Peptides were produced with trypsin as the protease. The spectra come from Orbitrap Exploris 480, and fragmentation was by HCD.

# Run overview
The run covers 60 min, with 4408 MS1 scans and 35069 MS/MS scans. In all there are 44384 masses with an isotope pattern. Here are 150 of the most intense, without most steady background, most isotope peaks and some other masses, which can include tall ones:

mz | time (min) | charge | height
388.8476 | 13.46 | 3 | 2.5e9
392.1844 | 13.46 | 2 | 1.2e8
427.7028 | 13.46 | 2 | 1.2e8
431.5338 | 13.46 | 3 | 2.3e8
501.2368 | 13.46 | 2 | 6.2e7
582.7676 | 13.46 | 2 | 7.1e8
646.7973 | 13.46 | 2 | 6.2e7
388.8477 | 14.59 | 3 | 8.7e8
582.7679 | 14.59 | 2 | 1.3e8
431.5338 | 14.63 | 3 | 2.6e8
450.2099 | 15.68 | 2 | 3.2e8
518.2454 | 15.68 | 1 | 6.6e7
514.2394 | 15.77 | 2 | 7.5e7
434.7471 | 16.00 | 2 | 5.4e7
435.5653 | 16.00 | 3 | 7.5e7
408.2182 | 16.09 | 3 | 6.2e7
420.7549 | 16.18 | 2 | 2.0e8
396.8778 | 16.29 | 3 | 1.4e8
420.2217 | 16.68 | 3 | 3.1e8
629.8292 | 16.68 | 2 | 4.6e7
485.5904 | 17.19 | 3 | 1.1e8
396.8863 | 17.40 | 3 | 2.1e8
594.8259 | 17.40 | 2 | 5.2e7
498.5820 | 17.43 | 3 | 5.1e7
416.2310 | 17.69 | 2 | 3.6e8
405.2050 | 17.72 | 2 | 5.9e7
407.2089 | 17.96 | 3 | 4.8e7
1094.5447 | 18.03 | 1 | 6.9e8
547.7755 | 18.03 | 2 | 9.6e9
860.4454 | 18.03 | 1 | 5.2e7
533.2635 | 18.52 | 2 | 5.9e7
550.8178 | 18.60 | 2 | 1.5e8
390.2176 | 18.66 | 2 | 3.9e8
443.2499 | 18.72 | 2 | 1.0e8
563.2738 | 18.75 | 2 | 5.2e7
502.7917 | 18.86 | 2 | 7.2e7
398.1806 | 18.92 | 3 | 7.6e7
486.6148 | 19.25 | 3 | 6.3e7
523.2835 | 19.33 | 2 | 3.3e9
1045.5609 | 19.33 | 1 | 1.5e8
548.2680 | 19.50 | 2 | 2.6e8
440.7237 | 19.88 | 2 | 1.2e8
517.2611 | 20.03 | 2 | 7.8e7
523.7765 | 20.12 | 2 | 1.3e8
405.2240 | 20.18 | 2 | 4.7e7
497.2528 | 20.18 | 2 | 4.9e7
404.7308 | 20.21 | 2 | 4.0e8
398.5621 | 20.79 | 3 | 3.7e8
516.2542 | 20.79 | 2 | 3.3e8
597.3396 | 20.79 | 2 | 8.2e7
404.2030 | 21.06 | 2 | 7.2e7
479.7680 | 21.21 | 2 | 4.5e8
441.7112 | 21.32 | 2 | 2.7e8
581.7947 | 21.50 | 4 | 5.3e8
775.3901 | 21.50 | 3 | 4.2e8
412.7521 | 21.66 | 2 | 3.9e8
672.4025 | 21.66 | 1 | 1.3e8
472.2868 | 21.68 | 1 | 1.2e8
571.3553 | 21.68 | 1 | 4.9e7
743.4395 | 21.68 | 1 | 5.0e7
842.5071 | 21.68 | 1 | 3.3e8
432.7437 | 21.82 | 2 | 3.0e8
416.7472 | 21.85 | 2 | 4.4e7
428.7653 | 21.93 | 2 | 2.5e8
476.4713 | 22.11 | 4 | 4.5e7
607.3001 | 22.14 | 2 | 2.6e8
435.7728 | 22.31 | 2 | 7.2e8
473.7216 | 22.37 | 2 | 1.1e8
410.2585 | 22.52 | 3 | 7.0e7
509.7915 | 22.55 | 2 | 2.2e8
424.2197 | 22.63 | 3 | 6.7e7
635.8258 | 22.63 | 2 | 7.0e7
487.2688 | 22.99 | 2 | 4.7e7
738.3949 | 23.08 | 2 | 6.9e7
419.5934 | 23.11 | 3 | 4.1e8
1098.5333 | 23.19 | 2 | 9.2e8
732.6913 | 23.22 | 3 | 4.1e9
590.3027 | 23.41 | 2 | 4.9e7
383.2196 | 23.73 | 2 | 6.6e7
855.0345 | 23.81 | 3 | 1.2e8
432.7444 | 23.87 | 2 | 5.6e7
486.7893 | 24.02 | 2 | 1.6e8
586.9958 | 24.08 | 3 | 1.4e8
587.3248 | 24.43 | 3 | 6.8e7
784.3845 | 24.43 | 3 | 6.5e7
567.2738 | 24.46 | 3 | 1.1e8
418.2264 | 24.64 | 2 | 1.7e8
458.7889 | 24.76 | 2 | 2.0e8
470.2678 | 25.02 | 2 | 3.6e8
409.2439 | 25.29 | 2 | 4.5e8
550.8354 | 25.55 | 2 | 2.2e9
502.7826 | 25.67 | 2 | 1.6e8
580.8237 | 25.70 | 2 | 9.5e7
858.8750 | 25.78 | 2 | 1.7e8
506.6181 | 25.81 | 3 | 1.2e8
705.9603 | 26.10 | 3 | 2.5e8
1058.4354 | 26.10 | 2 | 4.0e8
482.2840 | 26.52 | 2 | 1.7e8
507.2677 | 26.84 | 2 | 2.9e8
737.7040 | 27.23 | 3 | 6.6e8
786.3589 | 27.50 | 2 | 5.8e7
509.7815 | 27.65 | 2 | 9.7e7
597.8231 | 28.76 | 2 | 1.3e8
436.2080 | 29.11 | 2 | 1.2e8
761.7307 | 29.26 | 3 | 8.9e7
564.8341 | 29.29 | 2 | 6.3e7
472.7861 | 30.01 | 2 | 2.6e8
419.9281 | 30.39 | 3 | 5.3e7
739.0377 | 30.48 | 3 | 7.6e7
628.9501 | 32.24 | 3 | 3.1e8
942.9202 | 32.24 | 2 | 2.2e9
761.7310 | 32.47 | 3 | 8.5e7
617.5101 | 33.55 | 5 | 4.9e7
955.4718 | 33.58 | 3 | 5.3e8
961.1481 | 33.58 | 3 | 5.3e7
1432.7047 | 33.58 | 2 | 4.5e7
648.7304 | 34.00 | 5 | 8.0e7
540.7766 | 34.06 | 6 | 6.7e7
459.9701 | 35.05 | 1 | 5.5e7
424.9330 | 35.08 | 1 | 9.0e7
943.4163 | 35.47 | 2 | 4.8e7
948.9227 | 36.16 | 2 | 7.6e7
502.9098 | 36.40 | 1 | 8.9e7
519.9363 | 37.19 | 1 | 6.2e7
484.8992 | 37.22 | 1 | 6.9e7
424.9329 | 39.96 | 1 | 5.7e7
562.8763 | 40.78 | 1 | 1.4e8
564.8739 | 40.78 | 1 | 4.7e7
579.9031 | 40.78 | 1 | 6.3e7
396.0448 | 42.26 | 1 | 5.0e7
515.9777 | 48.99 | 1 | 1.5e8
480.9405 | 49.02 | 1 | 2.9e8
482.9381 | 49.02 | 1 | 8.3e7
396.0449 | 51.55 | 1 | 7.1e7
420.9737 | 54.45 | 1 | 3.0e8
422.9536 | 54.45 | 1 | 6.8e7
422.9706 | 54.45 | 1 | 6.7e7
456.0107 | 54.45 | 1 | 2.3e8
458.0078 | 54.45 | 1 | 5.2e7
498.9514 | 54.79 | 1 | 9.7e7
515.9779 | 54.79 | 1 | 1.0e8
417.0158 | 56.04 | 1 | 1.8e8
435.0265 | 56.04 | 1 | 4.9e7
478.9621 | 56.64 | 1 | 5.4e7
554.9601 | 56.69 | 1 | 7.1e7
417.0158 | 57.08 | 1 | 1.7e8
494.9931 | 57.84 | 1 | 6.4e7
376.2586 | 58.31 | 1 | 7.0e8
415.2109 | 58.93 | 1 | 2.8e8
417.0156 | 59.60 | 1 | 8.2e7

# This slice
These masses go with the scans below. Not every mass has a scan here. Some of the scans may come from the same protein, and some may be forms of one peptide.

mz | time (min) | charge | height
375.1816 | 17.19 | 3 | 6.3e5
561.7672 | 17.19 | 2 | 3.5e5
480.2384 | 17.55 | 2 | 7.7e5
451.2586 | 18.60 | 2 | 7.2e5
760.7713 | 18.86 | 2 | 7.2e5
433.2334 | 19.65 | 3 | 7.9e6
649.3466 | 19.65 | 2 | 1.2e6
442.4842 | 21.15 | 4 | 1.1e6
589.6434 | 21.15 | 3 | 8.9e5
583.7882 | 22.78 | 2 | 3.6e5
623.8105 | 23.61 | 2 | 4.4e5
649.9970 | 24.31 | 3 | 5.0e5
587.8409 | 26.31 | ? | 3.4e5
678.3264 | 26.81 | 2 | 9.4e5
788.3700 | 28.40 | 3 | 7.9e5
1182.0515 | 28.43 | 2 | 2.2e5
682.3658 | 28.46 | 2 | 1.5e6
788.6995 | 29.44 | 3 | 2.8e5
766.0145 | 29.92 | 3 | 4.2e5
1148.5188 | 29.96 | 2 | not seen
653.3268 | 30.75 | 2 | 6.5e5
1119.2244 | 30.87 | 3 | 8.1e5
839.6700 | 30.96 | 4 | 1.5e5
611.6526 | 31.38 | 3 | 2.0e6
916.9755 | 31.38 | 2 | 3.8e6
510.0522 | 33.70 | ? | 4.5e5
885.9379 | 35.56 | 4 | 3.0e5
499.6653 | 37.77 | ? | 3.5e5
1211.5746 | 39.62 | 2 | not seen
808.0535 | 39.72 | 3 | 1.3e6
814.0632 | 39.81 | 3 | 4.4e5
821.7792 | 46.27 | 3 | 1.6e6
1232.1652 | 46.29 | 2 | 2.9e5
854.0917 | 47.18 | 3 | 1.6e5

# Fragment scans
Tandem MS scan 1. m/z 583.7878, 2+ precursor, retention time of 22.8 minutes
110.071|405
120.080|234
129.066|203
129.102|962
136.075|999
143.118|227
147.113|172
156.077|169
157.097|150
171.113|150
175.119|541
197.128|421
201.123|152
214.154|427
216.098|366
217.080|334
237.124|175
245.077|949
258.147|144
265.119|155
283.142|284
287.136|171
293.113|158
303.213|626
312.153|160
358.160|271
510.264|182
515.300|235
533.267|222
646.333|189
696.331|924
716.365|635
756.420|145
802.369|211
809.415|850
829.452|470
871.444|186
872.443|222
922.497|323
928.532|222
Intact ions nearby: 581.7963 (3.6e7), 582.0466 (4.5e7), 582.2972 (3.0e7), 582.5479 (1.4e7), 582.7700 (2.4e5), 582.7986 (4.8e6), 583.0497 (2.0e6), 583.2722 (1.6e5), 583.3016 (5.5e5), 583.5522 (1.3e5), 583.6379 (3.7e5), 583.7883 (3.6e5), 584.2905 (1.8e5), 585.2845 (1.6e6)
Marked peaks:
  175.119 y1 +R
  533.267 y4 +QTE
  696.331 y5 +Y
  809.415 y6 +L
  922.497 y7 +I
  245.077 b2 +DE
  358.160 b3 +I
  287.136 y2-17
  217.080 a2
  136.075 Y immonium
Possible identities:
- DEILYQTER (firm)

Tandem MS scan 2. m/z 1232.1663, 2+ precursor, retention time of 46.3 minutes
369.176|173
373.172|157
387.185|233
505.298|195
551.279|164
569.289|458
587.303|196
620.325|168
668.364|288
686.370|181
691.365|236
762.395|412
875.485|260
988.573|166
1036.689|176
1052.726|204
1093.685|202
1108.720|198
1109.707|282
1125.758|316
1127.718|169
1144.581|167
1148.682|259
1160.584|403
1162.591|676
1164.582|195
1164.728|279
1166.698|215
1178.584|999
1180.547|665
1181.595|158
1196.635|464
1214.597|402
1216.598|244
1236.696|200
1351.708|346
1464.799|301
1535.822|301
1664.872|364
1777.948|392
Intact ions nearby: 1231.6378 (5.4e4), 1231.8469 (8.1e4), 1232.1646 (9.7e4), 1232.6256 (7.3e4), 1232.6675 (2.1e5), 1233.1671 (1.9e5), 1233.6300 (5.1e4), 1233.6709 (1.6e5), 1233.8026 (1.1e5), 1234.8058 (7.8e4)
Marked peaks:
  505.298 y5
  620.325 y6 +D
  691.365 y7 +A
  762.395 y8 +A
  875.485 y9 +L
  988.573 y10 +L
  1236.696 y12 +TF
  1351.708 y13 +D
  1464.799 y14 +L
  1535.822 y15 +A
  1664.872 y16 +E
  1777.948 y17 +L
  387.185 b4
  587.303 b6 +VT
  686.370 b7 +V
  369.176 b4-18
  569.289 b6-18
  668.364 b7-18
  373.172 internal-GSEV
Possible identities:
- LGSEVTVLEALDTFLLAADTAVSK (firm)

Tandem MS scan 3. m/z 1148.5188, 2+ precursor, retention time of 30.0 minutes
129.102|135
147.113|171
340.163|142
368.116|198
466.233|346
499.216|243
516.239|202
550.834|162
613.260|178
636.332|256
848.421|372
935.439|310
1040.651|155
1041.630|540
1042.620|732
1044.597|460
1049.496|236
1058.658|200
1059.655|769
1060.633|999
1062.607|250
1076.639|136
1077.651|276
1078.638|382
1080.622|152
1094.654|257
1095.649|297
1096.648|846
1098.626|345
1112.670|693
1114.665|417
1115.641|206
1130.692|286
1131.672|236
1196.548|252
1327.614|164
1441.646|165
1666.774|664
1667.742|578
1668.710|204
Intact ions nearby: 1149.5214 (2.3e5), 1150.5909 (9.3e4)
Marked peaks:
  147.113 y1 +K
  466.233 y4 +GFD
  636.332 y6 +GL
  848.421 y8 +PD
  935.439 y9 +S
  1049.496 y10 +N
  1196.548 y11 +F
  1327.614 y12 +M
  1441.646 y13 +N
  1666.774 y15 +PQ
  516.239 b6
  129.102 y1-18
  499.216 b6-17
  613.260 b7-17
  340.163 internal-NPQ
Possible identities:
- GGSSNINPQNMFNSPDGLGFDK (firm)

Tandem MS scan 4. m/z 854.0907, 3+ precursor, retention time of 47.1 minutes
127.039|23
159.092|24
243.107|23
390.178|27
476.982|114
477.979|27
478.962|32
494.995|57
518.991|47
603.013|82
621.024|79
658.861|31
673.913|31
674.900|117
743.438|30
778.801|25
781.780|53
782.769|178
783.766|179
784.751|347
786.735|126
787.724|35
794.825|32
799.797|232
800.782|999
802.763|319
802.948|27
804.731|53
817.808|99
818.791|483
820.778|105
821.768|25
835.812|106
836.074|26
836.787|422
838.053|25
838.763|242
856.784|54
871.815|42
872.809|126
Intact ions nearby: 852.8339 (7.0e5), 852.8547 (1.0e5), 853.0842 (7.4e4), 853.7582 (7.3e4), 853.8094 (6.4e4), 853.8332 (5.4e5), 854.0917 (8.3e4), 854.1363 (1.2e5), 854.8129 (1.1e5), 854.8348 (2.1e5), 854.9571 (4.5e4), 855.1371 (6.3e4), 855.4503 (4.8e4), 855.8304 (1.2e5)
Marked peaks:
  743.438 y7
  159.092 W immonium
Possible identities:
- ELAGWIC(+45.99)DILADLNNEAVIDAVR picked at isotope +1 (speculative)

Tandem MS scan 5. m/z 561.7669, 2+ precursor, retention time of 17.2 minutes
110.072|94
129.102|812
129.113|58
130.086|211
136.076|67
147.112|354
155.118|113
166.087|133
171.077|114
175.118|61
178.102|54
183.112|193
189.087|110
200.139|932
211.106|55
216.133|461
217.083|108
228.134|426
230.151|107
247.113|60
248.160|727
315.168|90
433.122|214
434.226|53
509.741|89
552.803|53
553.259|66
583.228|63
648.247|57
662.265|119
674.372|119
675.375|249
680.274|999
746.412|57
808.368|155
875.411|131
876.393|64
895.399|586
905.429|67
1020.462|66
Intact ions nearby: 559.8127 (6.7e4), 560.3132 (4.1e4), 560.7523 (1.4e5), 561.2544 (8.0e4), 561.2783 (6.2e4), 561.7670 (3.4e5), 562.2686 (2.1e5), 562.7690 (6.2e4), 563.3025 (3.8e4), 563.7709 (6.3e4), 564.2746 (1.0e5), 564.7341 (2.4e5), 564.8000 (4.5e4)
Marked peaks:
  147.112 y1 +K
  248.160 y2 +T
  434.226 y4 +AD
  680.274 y6 +PC(+45.99)
  808.368 y7 +K
  895.399 y8 +S
  228.134 b2 +NL
  315.168 b3 +S
  129.102 y1-18
  130.086 y1-17
  230.151 y2-18
  662.265 y6-18
  211.106 b2-17
  200.139 a2
  553.259 precursor-17(2+)
  189.087 internal-DT-28
  216.133 internal-SK
  217.083 internal-DT
  433.122 internal-PC(+45.99)AD
Possible identities:
- NLSKPC(+45.99)ADTK (firm)

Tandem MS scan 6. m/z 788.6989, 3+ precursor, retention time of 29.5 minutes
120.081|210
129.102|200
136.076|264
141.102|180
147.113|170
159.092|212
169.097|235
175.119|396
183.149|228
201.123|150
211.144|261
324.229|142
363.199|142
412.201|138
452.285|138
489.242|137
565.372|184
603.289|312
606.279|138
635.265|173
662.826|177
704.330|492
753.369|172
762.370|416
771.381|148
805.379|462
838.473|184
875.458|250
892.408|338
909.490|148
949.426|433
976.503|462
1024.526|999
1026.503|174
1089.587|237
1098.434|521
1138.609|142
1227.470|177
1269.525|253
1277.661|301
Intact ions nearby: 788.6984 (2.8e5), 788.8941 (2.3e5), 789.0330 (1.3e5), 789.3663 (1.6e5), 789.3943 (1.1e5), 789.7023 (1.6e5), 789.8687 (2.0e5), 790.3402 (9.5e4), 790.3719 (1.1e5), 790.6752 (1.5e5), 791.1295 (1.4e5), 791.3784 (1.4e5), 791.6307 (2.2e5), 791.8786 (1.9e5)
Marked peaks:
  175.119 y1 +R
  489.242 y4 +NAE
  603.289 y5 +N
  704.330 y6 +T
  805.379 y7 +T
  892.408 y8 +S
  949.426 y9 +G
  1098.434 y10 +C(+45.99)
  1227.470 y11 +E
  211.144 b2 +IP
  324.229 b3 +L
  565.372 b5 +IQ
  838.473 b8 +N(+0.98)GT
  909.490 b9 +A
  1024.526 b10 +D
  183.149 a2
  452.285 internal-PLIQ
Possible identities:
- IPLIQN(+0.98)GTADLEC(+45.99)GSTTNNAER (good)

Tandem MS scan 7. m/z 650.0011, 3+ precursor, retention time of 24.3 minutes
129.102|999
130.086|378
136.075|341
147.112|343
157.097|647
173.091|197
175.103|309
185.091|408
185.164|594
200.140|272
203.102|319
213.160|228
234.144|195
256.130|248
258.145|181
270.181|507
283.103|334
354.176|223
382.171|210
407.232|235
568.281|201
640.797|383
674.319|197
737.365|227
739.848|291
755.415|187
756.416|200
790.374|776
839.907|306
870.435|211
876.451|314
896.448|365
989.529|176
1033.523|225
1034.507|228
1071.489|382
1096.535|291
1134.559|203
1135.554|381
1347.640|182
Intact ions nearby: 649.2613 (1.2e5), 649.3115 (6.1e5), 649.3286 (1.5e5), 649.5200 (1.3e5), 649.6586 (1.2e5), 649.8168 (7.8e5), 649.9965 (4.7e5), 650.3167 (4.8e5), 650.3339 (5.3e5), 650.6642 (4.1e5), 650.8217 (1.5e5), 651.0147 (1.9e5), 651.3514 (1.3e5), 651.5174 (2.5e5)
Marked peaks:
  147.112 y1 +K
  234.144 y2 +S
  876.451 y8
  989.529 y9 +I
  1347.640 y12 +NDE
  739.848 y13(2+) +M
  790.374 y14(2+) +T
  839.907 y15(2+) +V
  896.448 y16(2+) +L
  157.097 b2 +GV
  270.181 b3 +L
  130.086 y1-17
  129.102 a2
  185.164 internal-VL-28
  213.160 internal-VL
Possible identities:
- GVLVTMNDEIQSGRDVSK (firm)

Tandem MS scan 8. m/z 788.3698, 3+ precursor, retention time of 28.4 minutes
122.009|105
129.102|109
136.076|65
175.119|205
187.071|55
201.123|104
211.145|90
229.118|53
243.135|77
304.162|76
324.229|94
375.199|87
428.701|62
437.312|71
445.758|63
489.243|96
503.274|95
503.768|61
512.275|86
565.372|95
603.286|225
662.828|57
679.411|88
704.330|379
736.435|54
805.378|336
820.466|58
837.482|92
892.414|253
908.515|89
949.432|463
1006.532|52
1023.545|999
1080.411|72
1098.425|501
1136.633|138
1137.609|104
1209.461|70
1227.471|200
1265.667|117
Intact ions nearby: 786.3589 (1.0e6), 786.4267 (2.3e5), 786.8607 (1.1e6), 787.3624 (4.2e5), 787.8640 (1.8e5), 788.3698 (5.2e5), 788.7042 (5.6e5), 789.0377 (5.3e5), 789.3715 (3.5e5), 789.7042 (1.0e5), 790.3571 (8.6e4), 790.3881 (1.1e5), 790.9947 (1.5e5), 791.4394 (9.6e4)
Against scan 6, the neutral mass is about 0.99 Da lighter. Shared peaks include scan 6's y4, y5, y6, y7, y8, y9, y10 and y11. Shifted by that mass: scan 6's b8 to 837.482, b9 to 908.515, b10 to 1023.545.
Marked peaks:
  175.119 y1 +R
  304.162 y2 +E
  375.199 y3 +A
  489.243 y4 +N
  603.286 y5 +N
  704.330 y6 +T
  805.378 y7 +T
  892.414 y8 +S
  949.432 y9 +G
  1098.425 y10 +C(+45.99)
  1227.471 y11 +E
  211.145 b2 +IP
  324.229 b3 +L
  437.312 b4 +I
  565.372 b5 +Q
  679.411 b6 +N
  736.435 b7 +G
  837.482 b8 +T
  908.515 b9 +A
  1023.545 b10 +D
  1136.633 b11 +L
  1265.667 b12 +E
  1080.411 y10-18
  1209.461 y11-18
  820.466 b8-17
  1006.532 b10-17
  187.071 internal-AD
  201.123 internal-DL-28
  229.118 internal-DL
  243.135 internal-LE
Possible identities:
- IPLIQNGTADLEC(+45.99)GSTTNNAER (firm)

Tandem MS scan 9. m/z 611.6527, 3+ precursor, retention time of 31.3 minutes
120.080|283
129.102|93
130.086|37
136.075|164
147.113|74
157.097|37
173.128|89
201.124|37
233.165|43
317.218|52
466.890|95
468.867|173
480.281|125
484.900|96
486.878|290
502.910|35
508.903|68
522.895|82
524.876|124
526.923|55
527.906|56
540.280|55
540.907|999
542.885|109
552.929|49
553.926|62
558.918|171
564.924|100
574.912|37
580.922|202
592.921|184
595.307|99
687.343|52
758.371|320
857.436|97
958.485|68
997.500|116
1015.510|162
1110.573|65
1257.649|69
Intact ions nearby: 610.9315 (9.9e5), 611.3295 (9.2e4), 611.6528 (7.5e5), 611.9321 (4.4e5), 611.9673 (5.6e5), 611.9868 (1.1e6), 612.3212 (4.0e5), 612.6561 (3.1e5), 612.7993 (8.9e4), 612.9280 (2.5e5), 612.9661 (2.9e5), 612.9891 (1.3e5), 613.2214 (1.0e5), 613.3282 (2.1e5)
Marked peaks:
  147.113 y1 +K
  317.218 y3 +GI
  480.281 y4 +Y
  595.307 y5 +D
  758.371 y6 +Y
  857.436 y7 +V
  958.485 y8 +T
  1015.510 y9 +G
  157.097 b2 +VG
  130.086 y1-17
  997.500 y9-18
  1110.573 y10-18
  1257.649 y11-18
  540.280 b6-18
  687.343 b7-18
  129.102 a2
  120.080 F immonium
  136.075 Y immonium
Possible identities:
- VGTNSVFLGTVYDYGIK (firm)

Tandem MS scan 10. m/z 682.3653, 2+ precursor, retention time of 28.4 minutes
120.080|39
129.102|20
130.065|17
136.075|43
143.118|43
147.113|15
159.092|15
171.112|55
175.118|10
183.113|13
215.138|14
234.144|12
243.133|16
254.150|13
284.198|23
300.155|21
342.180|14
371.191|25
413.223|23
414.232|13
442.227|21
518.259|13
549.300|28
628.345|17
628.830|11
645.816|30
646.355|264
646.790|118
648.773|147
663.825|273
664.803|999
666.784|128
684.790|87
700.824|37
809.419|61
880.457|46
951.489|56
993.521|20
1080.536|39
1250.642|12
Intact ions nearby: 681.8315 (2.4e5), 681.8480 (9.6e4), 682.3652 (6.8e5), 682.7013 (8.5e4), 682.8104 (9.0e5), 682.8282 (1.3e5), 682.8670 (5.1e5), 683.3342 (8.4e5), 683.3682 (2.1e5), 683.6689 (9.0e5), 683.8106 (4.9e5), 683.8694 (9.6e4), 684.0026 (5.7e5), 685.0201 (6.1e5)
Marked peaks:
  147.113 y1 +K
  234.144 y2 +S
  549.300 y5 +PFA
  646.355 y6 +P
  809.419 y7 +Y
  880.457 y8 +A
  951.489 y9 +A
  1080.536 y10 +E
  1250.642 y12 +GI
  171.112 b2 +IG
  284.198 b3 +I
  129.102 y1-18
  628.345 y6-18
  143.118 a2
  300.155 internal-GIE
  342.180 internal-PPF
  371.191 internal-GIEA
  120.080 F immonium
  136.075 Y immonium
Possible identities:
- IGIEAAYPPFASK (firm)

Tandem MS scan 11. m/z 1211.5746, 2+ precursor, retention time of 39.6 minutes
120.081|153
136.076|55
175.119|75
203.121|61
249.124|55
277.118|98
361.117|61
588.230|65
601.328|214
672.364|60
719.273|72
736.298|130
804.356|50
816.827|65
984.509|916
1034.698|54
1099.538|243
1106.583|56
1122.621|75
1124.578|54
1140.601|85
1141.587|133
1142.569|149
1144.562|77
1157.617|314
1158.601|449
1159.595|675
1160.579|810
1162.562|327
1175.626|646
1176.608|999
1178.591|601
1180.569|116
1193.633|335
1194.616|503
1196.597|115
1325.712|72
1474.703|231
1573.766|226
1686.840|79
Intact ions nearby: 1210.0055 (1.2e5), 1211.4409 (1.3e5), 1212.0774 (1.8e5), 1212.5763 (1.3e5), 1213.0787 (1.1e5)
Marked peaks:
  175.119 y1 +R
  601.328 y5
  672.364 y6 +A
  984.509 y9 +PNT
  1099.538 y10 +D
  1325.712 y12 +LI
  1474.703 y13 +C(+45.99)
  1573.766 y14 +V
  1686.840 y15 +I
  277.118 b2 +FE
  736.298 b6
  1194.616 y11-18
  588.230 b5-17
  719.273 b6-17
  249.124 a2
  361.117 internal-DNM
  120.081 F immonium
Possible identities:
- FEVDNMIVC(+45.99)LIDPNTAPLSER (firm)

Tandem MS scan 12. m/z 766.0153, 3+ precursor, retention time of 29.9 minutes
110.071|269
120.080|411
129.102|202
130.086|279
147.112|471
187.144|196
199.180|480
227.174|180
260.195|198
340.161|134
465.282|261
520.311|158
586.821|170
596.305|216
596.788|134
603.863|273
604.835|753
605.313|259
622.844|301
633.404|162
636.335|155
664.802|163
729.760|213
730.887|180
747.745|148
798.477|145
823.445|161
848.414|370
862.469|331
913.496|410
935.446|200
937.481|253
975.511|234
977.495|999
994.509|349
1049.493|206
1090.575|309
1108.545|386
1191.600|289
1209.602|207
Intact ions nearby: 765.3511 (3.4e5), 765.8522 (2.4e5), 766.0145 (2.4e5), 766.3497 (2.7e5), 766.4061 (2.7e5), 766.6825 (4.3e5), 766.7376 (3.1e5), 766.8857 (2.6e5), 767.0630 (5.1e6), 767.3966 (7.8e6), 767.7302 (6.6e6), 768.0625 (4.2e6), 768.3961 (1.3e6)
The same neutral mass as scan 3, at another charge and at about the same time. Shared peaks include scan 3's y1, y6, y8, y9 and y10.
Marked peaks:
  147.112 y1 +K
  636.335 y6
  848.414 y8 +PD
  935.446 y9 +S
  1049.493 y10 +N
  129.102 y1-18
  130.086 y1-17
  120.080 F immonium
Possible identities:
- GGSSNINPQNMFNSPDGLGFDK (tentative)

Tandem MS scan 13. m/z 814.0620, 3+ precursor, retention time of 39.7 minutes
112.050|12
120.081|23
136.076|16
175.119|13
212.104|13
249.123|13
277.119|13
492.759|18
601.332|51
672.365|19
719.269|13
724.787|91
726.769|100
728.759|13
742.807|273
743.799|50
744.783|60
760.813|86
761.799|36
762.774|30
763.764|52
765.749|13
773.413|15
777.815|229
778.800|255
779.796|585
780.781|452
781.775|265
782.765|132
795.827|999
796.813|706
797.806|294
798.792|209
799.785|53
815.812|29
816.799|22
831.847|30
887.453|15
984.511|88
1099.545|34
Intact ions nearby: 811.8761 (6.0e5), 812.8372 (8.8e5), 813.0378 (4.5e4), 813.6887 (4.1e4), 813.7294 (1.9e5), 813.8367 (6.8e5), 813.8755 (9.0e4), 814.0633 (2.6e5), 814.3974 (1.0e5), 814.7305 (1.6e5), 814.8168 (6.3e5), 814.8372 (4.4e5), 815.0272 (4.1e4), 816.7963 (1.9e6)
Marked peaks:
  175.119 y1 +R
  601.332 y5
  672.365 y6 +A
  773.413 y7 +T
  887.453 y8 +N
  984.511 y9 +P
  492.759 y9(2+)
  1099.545 y10 +D
  277.119 b2 +FE
  249.123 a2
  120.081 F immonium
Possible identities:
- FEVDNM(+15.99)IVC(+45.99)LIDPNTAPLSER picked at isotope +2 (fair)

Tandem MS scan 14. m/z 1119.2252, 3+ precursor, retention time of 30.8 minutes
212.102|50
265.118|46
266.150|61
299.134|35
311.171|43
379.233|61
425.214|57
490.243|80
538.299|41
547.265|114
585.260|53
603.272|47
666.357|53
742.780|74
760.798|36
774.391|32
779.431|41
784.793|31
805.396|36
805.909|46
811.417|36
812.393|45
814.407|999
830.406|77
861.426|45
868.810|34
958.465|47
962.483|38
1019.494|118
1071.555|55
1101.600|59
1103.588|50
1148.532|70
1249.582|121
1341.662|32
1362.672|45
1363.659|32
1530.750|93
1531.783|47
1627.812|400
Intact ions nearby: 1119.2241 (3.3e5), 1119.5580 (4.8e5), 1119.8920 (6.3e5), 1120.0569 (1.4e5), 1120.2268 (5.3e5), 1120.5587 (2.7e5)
Marked peaks:
  490.243 y4
  547.265 y5 +G
  774.391 y7 +NL
  861.426 y8 +S
  962.483 y9 +T
  1019.494 y10 +G
  1148.532 y11 +E
  1249.582 y12 +T
  1362.672 y13 +L
  1530.750 y15 +PA
  1627.812 y16 +P
  814.407 y16(2+)
  603.272 b5
  830.406 b7 +NI
  958.465 b8 +Q
  1071.555 b9 +I
  1341.662 b12 +QAA
  805.396 y16-18(2+)
  585.260 b5-18
  812.393 b7-18
  265.118 a2
  212.102 internal-PN
  266.150 internal-APP
  311.171 internal-PNV
  379.233 internal-PPAL
  425.214 internal-PNVN
  538.299 internal-PNVNI
  666.357 internal-PNVNIQ
Possible identities:
- EYPNVNIQIQAAGSATAPPALTEGTSNLGPMSR (firm)

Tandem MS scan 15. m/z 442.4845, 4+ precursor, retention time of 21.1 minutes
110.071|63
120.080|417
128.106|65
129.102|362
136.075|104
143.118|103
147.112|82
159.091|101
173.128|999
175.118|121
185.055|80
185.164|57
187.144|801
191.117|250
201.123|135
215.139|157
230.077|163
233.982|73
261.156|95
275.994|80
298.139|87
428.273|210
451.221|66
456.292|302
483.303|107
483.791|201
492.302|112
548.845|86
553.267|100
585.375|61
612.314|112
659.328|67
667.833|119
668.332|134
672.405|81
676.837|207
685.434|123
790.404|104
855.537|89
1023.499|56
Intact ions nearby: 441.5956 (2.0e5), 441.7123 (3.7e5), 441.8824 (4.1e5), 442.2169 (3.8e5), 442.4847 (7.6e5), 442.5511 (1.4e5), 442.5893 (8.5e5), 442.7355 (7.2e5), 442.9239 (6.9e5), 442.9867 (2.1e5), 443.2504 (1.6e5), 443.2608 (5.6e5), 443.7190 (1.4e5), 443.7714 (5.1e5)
Marked peaks:
  147.112 y1 +K
  261.156 y2 +N
  1023.499 y8
  612.314 y10(2+) +TV
  676.837 y11(2+) +E
  201.123 b2 +SI
  129.102 y1-18
  667.833 y11-18(2+)
  668.332 y11-17(2+)
  173.128 a2
  120.080 F immonium
Possible identities:
- SITIETVDKDKFENK (good)

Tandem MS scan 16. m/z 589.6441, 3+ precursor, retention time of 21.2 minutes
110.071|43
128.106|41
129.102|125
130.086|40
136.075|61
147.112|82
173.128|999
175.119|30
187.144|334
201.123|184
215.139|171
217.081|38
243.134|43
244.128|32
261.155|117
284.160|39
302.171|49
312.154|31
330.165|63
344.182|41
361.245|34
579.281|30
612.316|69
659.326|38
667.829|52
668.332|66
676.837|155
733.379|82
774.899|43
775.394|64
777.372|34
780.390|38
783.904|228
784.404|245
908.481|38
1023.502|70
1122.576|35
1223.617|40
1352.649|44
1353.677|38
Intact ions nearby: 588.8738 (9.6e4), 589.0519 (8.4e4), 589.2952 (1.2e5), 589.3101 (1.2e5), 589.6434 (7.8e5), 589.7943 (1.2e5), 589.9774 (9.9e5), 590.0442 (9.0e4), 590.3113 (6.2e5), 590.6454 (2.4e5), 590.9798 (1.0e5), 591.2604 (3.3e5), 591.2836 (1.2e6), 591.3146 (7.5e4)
The same neutral mass as scan 15, in a different charge state and at about the same time. Recurring here: scan 15's b2, y1, y2, y8, y10(2+) and y11(2+).
Marked peaks:
  147.112 y1 +K
  261.155 y2 +N
  780.390 y6
  908.481 y7 +K
  1023.502 y8 +D
  1122.576 y9 +V
  1223.617 y10 +T
  612.316 y10(2+)
  676.837 y11(2+) +E
  733.379 y12(2+) +I
  783.904 y13(2+) +T
  201.123 b2 +SI
  302.171 b3 +T
  129.102 y1-18
  130.086 y1-17
  244.128 y2-17
  667.829 y11-18(2+)
  774.899 y13-18(2+)
  775.394 y13-17(2+)
  284.160 b3-18
  173.128 a2
  187.144 internal-IT-28
  215.139 internal-IT
  243.134 internal-IE
  312.154 internal-ETV-18
  330.165 internal-ETV
  344.182 internal-TIE
  668.332 y11-18(2+) 13C
  784.404 y13(2+) 13C
Possible identities:
- SITIETVDKDKFENK (firm)

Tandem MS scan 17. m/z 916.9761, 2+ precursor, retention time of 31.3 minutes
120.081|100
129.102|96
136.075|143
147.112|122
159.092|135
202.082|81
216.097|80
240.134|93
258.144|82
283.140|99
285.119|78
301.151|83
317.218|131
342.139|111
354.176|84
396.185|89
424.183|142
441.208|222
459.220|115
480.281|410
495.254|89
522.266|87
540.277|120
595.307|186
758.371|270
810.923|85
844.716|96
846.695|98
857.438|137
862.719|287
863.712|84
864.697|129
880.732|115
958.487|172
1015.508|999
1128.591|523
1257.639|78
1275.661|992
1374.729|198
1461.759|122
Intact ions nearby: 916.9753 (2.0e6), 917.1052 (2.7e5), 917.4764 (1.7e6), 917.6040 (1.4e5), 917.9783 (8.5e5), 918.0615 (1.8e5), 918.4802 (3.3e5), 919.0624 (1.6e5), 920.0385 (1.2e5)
Same neutral mass as scan 9, in a different charge state and at about the same time. Recurring here: scan 9's y1, y3, y4, y5, y6, y7, y8 and y9.
Marked peaks:
  147.112 y1 +K
  317.218 y3 +GI
  480.281 y4 +Y
  595.307 y5 +D
  758.371 y6 +Y
  857.438 y7 +V
  958.487 y8 +T
  1015.508 y9 +G
  1128.591 y10 +L
  1275.661 y11 +F
  1374.729 y12 +V
  1461.759 y13 +S
  258.144 b3 +VGT
  459.220 b5 +NS
  1257.639 y11-18
  240.134 b3-18
  354.176 b4-18
  441.208 b5-18
  540.277 b6-18
  129.102 a2
  202.082 internal-NS
  216.097 internal-TN
  283.140 internal-NSV-18
  301.151 internal-NSV
  120.081 F immonium
  136.075 Y immonium
Possible identities:
- VGTNSVFLGTVYDYGIK (firm)

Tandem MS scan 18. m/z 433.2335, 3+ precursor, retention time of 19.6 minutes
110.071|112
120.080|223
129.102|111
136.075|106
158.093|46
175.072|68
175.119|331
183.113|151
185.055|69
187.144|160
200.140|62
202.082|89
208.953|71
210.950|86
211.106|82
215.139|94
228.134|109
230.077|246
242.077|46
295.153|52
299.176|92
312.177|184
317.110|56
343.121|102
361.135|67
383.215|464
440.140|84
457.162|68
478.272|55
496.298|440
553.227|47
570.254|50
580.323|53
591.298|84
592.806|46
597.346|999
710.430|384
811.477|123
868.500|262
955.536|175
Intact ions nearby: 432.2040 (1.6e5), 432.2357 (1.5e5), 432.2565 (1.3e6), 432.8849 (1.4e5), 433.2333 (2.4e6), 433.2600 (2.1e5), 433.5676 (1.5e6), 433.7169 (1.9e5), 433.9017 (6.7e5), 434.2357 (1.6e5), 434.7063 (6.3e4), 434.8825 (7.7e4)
Marked peaks:
  175.119 y1 +R
  312.177 y2 +H
  383.215 y3 +A
  496.298 y4 +L
  597.346 y5 +T
  299.176 y5(2+)
  710.430 y6 +I
  811.477 y7 +T
  868.500 y8 +G
  955.536 y9 +S
  478.272 y9(2+)
  592.806 y11(2+) +ND
  228.134 b2 +IN
  158.093 y1-17
  295.153 y2-17
  580.323 y5-17
  211.106 b2-17
  570.254 b6-18
  200.140 a2
  187.144 internal-TI-28
  202.082 internal-ND-28
  215.139 internal-TI
  230.077 internal-ND
  317.110 internal-NDS
  361.135 internal-DSGT
  110.071 H immonium
Possible identities:
- INDSGTITLAHR (firm)

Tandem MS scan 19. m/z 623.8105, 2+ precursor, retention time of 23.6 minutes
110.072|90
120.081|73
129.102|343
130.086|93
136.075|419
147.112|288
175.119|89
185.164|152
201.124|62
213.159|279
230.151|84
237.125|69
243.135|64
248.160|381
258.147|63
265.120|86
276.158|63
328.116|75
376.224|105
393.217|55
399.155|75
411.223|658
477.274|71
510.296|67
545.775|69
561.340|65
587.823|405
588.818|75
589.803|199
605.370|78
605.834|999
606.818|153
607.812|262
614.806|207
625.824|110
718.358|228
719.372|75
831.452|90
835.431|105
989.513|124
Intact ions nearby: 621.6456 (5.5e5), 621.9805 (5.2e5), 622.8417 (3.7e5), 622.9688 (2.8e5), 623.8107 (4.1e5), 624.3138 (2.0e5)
Marked peaks:
  147.112 y1 +K
  276.158 y2 +E
  718.358 y6
  831.452 y7 +I
  989.513 y9 +SA
  129.102 y1-18
  130.086 y1-17
  258.147 y2-18
  328.116 b3-17
  399.155 b4-17
  614.806 precursor-18(2+)
Possible identities:
- QESAIAELEEK (firm)

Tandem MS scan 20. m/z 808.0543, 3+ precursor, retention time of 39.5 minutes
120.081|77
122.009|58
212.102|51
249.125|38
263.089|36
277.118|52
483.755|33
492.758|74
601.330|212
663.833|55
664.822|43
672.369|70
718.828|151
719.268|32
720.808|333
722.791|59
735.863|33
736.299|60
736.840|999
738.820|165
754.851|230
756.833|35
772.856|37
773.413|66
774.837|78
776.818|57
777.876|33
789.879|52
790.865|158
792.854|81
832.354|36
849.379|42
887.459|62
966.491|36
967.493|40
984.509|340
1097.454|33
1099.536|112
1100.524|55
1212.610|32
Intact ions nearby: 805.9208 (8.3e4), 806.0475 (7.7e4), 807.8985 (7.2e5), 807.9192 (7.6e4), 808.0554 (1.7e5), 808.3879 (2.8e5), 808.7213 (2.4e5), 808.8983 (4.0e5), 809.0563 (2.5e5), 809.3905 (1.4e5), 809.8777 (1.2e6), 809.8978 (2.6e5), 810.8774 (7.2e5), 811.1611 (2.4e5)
The same neutral mass as scan 11, at another charge and at about the same time. Recurring here: scan 11's b2, b6, y5, y6, y9 and y10.
Marked peaks:
  601.330 y5
  672.369 y6 +A
  773.413 y7 +T
  887.459 y8 +N
  984.509 y9 +P
  492.758 y9(2+)
  1099.536 y10 +D
  1212.610 y11 +I
  277.118 b2 +FE
  736.299 b6
  849.379 b7 +I
  1097.454 b9 +VC(+45.99)
  967.493 y9-17
  483.755 y9-18(2+)
  719.268 b6-17
  832.354 b7-17
  249.125 a2
  120.081 F immonium
Possible identities:
- FEVDNMIVC(+45.99)LIDPNTAPLSER (firm)

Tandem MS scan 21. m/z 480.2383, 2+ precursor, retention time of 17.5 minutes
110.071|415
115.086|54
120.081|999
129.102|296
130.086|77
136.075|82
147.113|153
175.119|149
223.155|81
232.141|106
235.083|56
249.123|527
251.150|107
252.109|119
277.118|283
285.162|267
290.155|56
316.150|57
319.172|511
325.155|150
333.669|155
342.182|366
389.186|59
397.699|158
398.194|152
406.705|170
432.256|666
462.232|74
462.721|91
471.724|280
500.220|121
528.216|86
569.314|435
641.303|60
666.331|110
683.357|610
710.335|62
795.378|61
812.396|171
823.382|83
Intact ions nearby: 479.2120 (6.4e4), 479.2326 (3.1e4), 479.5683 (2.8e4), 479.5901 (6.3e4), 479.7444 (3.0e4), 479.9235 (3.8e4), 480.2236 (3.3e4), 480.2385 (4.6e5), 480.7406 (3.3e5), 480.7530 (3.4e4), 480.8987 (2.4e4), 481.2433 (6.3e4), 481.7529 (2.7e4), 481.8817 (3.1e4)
Marked peaks:
  175.119 y1 +R
  232.141 y2 +G
  319.172 y3 +S
  432.256 y4 +L
  569.314 y5 +H
  285.162 y5(2+)
  683.357 y6 +N
  342.182 y6(2+)
  812.396 y7 +E
  406.705 y7(2+)
  277.118 b2 +FE
  528.216 b4 +NH
  641.303 b5 +L
  666.331 y6-17
  333.669 y6-17(2+)
  795.378 y7-17
  397.699 y7-18(2+)
  398.194 y7-17(2+)
  249.123 a2
  471.724 precursor-17(2+)
  223.155 internal-HL-28
  251.150 internal-HL
  252.109 internal-NH
  110.071 H immonium
  120.081 F immonium
Possible identities:
- FENHLSGR (firm)

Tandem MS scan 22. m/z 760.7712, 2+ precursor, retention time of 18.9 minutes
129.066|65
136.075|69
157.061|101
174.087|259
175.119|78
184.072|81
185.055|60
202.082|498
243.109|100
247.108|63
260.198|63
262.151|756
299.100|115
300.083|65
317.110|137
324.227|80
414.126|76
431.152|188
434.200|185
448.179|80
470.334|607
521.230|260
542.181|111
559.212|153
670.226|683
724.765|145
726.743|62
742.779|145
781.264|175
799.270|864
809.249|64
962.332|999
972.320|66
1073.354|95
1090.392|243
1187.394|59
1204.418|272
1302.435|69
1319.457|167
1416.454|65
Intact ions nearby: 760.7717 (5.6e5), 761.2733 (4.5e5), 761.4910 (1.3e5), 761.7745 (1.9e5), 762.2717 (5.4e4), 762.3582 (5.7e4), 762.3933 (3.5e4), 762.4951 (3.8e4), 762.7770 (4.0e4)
Marked peaks:
  175.119 y1 +R
  262.151 y2 +S
  434.200 y4 +GD
  521.230 y5 +S
  670.226 y6 +C(+45.99)
  799.270 y7 +E
  962.332 y8 +Y
  1090.392 y9 +Q
  1319.457 y11 +DN
  202.082 b2 +NS
  317.110 b3 +D
  431.152 b4 +N
  559.212 b5 +Q
  781.264 y7-18
  1302.435 y11-17
  184.072 b2-18
  185.055 b2-17
  299.100 b3-18
  300.083 b3-17
  414.126 b4-17
  542.181 b5-17
  174.087 a2
  243.109 internal-NQ
  136.075 Y immonium
Possible identities:
- NSDNQYEC(+45.99)SGDSR (firm)

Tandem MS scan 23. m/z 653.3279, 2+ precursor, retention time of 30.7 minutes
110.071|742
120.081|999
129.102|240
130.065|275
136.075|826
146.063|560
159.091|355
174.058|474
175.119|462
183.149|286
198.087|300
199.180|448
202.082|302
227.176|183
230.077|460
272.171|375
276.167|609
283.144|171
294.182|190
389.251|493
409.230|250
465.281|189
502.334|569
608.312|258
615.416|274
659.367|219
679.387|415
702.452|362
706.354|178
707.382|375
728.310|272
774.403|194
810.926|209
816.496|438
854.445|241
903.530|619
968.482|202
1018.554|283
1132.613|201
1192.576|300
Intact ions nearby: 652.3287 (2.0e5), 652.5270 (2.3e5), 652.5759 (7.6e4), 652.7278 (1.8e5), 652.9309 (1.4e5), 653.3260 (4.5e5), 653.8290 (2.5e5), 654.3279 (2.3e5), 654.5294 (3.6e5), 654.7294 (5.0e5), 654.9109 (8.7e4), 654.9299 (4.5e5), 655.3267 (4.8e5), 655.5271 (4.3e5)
Marked peaks:
  175.119 y1 +R
  276.167 y2 +T
  389.251 y3 +I
  502.334 y4 +L
  615.416 y5 +L
  702.452 y6 +S
  816.496 y7 +N
  903.530 y8 +S
  1018.554 y9 +D
  174.058 b1 +(+42.01)-M
  146.063 a1
Possible identities:
- (+42.01)-MNDSNSLLITR (firm)

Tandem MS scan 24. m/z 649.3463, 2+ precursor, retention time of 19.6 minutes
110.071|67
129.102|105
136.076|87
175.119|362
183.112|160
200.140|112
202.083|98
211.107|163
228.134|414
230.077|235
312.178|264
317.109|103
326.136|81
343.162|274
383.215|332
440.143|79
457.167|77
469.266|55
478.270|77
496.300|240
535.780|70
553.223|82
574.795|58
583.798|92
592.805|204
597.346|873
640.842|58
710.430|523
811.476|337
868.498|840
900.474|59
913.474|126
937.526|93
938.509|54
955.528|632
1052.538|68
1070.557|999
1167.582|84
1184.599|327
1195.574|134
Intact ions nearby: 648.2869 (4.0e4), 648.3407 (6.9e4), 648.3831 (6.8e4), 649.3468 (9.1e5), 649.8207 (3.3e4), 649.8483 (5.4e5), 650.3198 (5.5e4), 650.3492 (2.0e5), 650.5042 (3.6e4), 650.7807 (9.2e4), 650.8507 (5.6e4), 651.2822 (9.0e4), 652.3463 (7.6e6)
The same neutral mass as scan 18, at another charge and at about the same time. The peaks in common include scan 18's y4, y5, y6, y7, y8, y9, y9(2+) and y11(2+).
Marked peaks:
  175.119 y1 +R
  312.178 y2 +H
  383.215 y3 +A
  496.300 y4 +L
  597.346 y5 +T
  710.430 y6 +I
  811.476 y7 +T
  868.498 y8 +G
  955.528 y9 +S
  478.270 y9(2+)
  1070.557 y10 +D
  535.780 y10(2+)
  1184.599 y11 +N
  592.805 y11(2+)
  228.134 b2 +IN
  343.162 b3 +D
  937.526 y9-18
  938.509 y9-17
  469.266 y9-18(2+)
  1052.538 y10-18
  1167.582 y11-17
  583.798 y11-18(2+)
  211.107 b2-17
  326.136 b3-17
  200.140 a2
  202.083 internal-ND-28
  230.077 internal-ND
  317.109 internal-NDS
  110.071 H immonium
Possible identities:
- INDSGTITLAHR (firm)

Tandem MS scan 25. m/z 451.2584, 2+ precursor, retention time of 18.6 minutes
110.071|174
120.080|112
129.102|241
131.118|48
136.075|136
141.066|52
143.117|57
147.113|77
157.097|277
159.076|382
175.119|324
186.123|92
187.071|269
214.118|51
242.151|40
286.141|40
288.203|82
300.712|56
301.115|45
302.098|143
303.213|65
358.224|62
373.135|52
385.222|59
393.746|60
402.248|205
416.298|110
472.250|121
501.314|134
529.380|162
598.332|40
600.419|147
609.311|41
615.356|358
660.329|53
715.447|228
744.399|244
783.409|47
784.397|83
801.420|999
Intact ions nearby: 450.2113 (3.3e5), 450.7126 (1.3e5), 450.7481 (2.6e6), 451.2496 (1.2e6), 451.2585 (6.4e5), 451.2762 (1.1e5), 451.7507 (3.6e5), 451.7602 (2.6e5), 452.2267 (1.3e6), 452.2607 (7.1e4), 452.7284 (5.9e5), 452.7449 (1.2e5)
Marked peaks:
  175.119 y1 +R
  303.213 y2 +K
  416.298 y3 +I
  529.380 y4 +L
  600.419 y5 +A
  300.712 y5(2+)
  715.447 y6 +D
  358.224 y6(2+)
  393.746 y7(2+) +A
  187.071 b2 +DA
  302.098 b3 +D
  373.135 b4 +A
  159.076 a2
Possible identities:
- DADALIKR (firm)
Likely also present: VGENVNIR [z=2] - b2 157.097, b3 286.141, y2 288.203, y3 402.248, y4 501.314, y5 615.356, y6 744.399, y7 801.420

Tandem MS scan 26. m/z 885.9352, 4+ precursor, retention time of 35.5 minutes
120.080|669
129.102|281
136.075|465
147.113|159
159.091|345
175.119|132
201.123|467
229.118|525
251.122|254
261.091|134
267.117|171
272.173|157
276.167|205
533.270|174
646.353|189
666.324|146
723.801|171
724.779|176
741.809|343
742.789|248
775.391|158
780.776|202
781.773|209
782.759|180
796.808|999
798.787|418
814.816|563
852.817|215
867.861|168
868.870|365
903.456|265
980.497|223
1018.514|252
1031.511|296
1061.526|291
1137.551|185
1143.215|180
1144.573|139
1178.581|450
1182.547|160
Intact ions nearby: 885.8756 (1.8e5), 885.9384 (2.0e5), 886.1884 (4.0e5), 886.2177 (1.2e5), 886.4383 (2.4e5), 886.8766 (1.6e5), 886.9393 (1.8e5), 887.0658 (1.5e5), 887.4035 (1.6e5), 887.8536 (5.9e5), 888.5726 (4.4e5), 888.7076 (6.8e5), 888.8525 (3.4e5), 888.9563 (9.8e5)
Marked peaks:
  175.119 y1 +R
  276.167 y2 +T
  533.270 y4 +QE
  646.353 y5 +L
  775.391 y6 +E
  903.456 y7 +Q
  1031.511 y8 +Q
  1178.581 y9 +F
  1143.215 y28(3+)
  229.118 b2 +ID
  201.123 a2
  120.080 F immonium
Possible identities:
- IDMENTVQSLREELSFKDQVFQQELQETR (good)

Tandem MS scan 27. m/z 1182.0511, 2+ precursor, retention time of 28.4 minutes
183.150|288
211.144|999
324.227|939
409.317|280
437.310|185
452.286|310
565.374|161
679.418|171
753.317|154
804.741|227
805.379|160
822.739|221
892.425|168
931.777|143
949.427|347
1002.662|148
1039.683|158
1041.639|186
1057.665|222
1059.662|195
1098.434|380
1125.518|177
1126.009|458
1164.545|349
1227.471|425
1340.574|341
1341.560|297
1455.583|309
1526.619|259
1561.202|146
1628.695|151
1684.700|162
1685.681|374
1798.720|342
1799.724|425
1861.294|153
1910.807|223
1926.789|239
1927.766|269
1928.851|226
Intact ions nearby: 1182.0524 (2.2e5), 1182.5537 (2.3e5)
The same neutral mass as scan 8, at another charge and at about the same time. The peaks in common include scan 8's b4, b5, b6, y7, y8, y9, y10 and y11.
Marked peaks:
  805.379 y7
  892.425 y8 +S
  949.427 y9 +G
  1098.434 y10 +C(+45.99)
  1227.471 y11 +E
  1340.574 y12 +L
  1455.583 y13 +D
  1526.619 y14 +A
  1684.700 y16 +GT
  1798.720 y17 +N
  1926.789 y18 +Q
  1125.518 y21(2+) +PLI
  211.144 b2 +IP
  324.227 b3 +L
  437.310 b4 +I
  565.374 b5 +Q
  679.418 b6 +N
  183.150 a2
  409.317 a4
  452.286 internal-PLIQ
  1799.724 y17 13C
Possible identities:
- IPLIQNGTADLEC(+45.99)GSTTNNAER (firm)

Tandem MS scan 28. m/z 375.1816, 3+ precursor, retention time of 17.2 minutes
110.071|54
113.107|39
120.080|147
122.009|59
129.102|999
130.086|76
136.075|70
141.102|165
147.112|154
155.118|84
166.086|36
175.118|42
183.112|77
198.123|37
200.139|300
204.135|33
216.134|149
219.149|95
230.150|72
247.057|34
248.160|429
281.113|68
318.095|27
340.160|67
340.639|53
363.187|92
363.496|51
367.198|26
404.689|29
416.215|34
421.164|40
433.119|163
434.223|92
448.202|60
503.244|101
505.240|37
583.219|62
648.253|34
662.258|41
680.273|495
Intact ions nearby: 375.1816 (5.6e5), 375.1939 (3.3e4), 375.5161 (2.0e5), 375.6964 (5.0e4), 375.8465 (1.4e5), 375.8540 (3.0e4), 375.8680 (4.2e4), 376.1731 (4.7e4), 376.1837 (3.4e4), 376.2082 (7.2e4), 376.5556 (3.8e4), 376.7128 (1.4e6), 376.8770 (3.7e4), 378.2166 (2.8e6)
Marked peaks:
  147.112 y1 +K
  248.160 y2 +T
  363.187 y3 +D
  434.223 y4 +A
  583.219 y5 +C(+45.99)
  680.273 y6 +P
  340.639 y6(2+)
  404.689 y7(2+) +K
  448.202 y8(2+) +S
  129.102 y1-18
  130.086 y1-17
  230.150 y2-18
  416.215 y4-18
  662.258 y6-18
  200.139 a2
  198.123 internal-SK-18
  216.134 internal-SK
  247.057 internal-PC(+45.99)
  318.095 internal-PC(+45.99)A
  433.119 internal-PC(+45.99)AD
Possible identities:
- NLSKPC(+45.99)ADTK picked at isotope +1 (firm)

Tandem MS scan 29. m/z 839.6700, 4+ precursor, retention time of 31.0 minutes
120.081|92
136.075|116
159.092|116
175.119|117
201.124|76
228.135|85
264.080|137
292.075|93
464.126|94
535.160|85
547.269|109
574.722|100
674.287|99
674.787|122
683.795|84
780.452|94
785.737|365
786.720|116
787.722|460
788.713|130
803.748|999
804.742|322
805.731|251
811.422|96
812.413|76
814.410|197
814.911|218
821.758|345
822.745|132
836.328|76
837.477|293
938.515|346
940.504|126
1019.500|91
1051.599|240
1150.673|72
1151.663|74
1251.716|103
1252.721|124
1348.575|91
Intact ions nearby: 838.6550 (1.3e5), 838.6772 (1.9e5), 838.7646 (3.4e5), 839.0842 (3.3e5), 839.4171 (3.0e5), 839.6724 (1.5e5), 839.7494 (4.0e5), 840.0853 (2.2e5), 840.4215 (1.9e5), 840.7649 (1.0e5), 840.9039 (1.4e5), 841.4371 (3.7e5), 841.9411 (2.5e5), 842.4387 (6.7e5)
Same neutral mass as scan 14, in a different charge state and at about the same time. Shared peaks include scan 14's y5, y10 and y16(2+).
Marked peaks:
  175.119 y1 +R
  547.269 y5
  1019.500 y10
  814.410 y16(2+)
  136.075 Y immonium
  814.911 y16(2+) 13C
Possible identities:
- EYPNVNIQIQAAGSATAPPALTEGTSNLGPMSR (tentative)

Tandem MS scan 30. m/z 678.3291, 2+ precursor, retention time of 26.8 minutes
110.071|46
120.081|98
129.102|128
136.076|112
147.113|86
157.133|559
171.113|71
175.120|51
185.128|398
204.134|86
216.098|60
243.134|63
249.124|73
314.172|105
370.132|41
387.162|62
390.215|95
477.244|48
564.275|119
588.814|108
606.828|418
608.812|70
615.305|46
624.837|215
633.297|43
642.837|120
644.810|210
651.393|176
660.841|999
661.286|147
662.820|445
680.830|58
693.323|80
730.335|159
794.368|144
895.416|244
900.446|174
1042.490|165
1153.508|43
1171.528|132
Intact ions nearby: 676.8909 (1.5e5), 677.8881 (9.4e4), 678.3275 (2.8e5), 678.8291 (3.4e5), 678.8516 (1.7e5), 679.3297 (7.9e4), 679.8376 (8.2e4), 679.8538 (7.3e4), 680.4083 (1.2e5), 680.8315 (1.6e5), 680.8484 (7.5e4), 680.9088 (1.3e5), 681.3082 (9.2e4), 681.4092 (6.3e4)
Marked peaks:
  147.113 y1 +K
  204.134 y2 +G
  390.215 y3 +W
  477.244 y4 +S
  564.275 y5 +S
  693.323 y6 +E
  794.368 y7 +T
  895.416 y8 +T
  1042.490 y9 +F
  1171.528 y10 +E
  185.128 b2 +AL
  314.172 b3 +E
  129.102 y1-18
  1153.508 y10-18
  157.133 a2
  120.081 F immonium
Possible identities:
- ALEFTTESSWGK (firm)

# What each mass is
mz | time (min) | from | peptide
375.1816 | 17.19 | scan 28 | NLSKPC(+45.99)ADTK picked at isotope +1
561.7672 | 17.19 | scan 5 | NLSKPC(+45.99)ADTK
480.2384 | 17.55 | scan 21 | FENHLSGR
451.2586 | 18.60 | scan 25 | DADALIKR
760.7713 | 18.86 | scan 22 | NSDNQYEC(+45.99)SGDSR
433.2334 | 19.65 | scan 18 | INDSGTITLAHR
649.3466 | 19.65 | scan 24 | INDSGTITLAHR
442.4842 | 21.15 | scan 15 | SITIETVDKDKFENK
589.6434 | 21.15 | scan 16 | SITIETVDKDKFENK
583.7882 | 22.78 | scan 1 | DEILYQTER
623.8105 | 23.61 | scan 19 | QESAIAELEEK
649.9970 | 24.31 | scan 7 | GVLVTMNDEIQSGRDVSK
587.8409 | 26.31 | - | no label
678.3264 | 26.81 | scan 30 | ALEFTTESSWGK
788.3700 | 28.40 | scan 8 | IPLIQNGTADLEC(+45.99)GSTTNNAER
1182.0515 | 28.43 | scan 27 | IPLIQNGTADLEC(+45.99)GSTTNNAER
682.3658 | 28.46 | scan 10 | IGIEAAYPPFASK
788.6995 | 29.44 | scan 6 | IPLIQN(+0.98)GTADLEC(+45.99)GSTTNNAER
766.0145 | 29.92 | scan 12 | GGSSNINPQNMFNSPDGLGFDK (uncertain)
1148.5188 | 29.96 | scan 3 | GGSSNINPQNMFNSPDGLGFDK
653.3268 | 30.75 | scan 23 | (+42.01)-MNDSNSLLITR
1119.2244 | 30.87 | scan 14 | EYPNVNIQIQAAGSATAPPALTEGTSNLGPMSR
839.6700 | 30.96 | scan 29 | EYPNVNIQIQAAGSATAPPALTEGTSNLGPMSR (uncertain)
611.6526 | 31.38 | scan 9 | VGTNSVFLGTVYDYGIK
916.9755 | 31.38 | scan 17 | VGTNSVFLGTVYDYGIK
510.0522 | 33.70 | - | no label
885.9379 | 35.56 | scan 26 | IDMENTVQSLREELSFKDQVFQQELQETR
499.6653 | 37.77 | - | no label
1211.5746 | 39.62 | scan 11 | FEVDNMIVC(+45.99)LIDPNTAPLSER
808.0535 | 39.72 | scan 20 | FEVDNMIVC(+45.99)LIDPNTAPLSER
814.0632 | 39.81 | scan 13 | FEVDNM(+15.99)IVC(+45.99)LIDPNTAPLSER picked at isotope +2 (uncertain)
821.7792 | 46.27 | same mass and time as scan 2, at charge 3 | LGSEVTVLEALDTFLLAADTAVSK
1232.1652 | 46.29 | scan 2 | LGSEVTVLEALDTFLLAADTAVSK
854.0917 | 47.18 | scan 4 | ELAGWIC(+45.99)DILADLNNEAVIDAVR picked at isotope +1 (only a guess)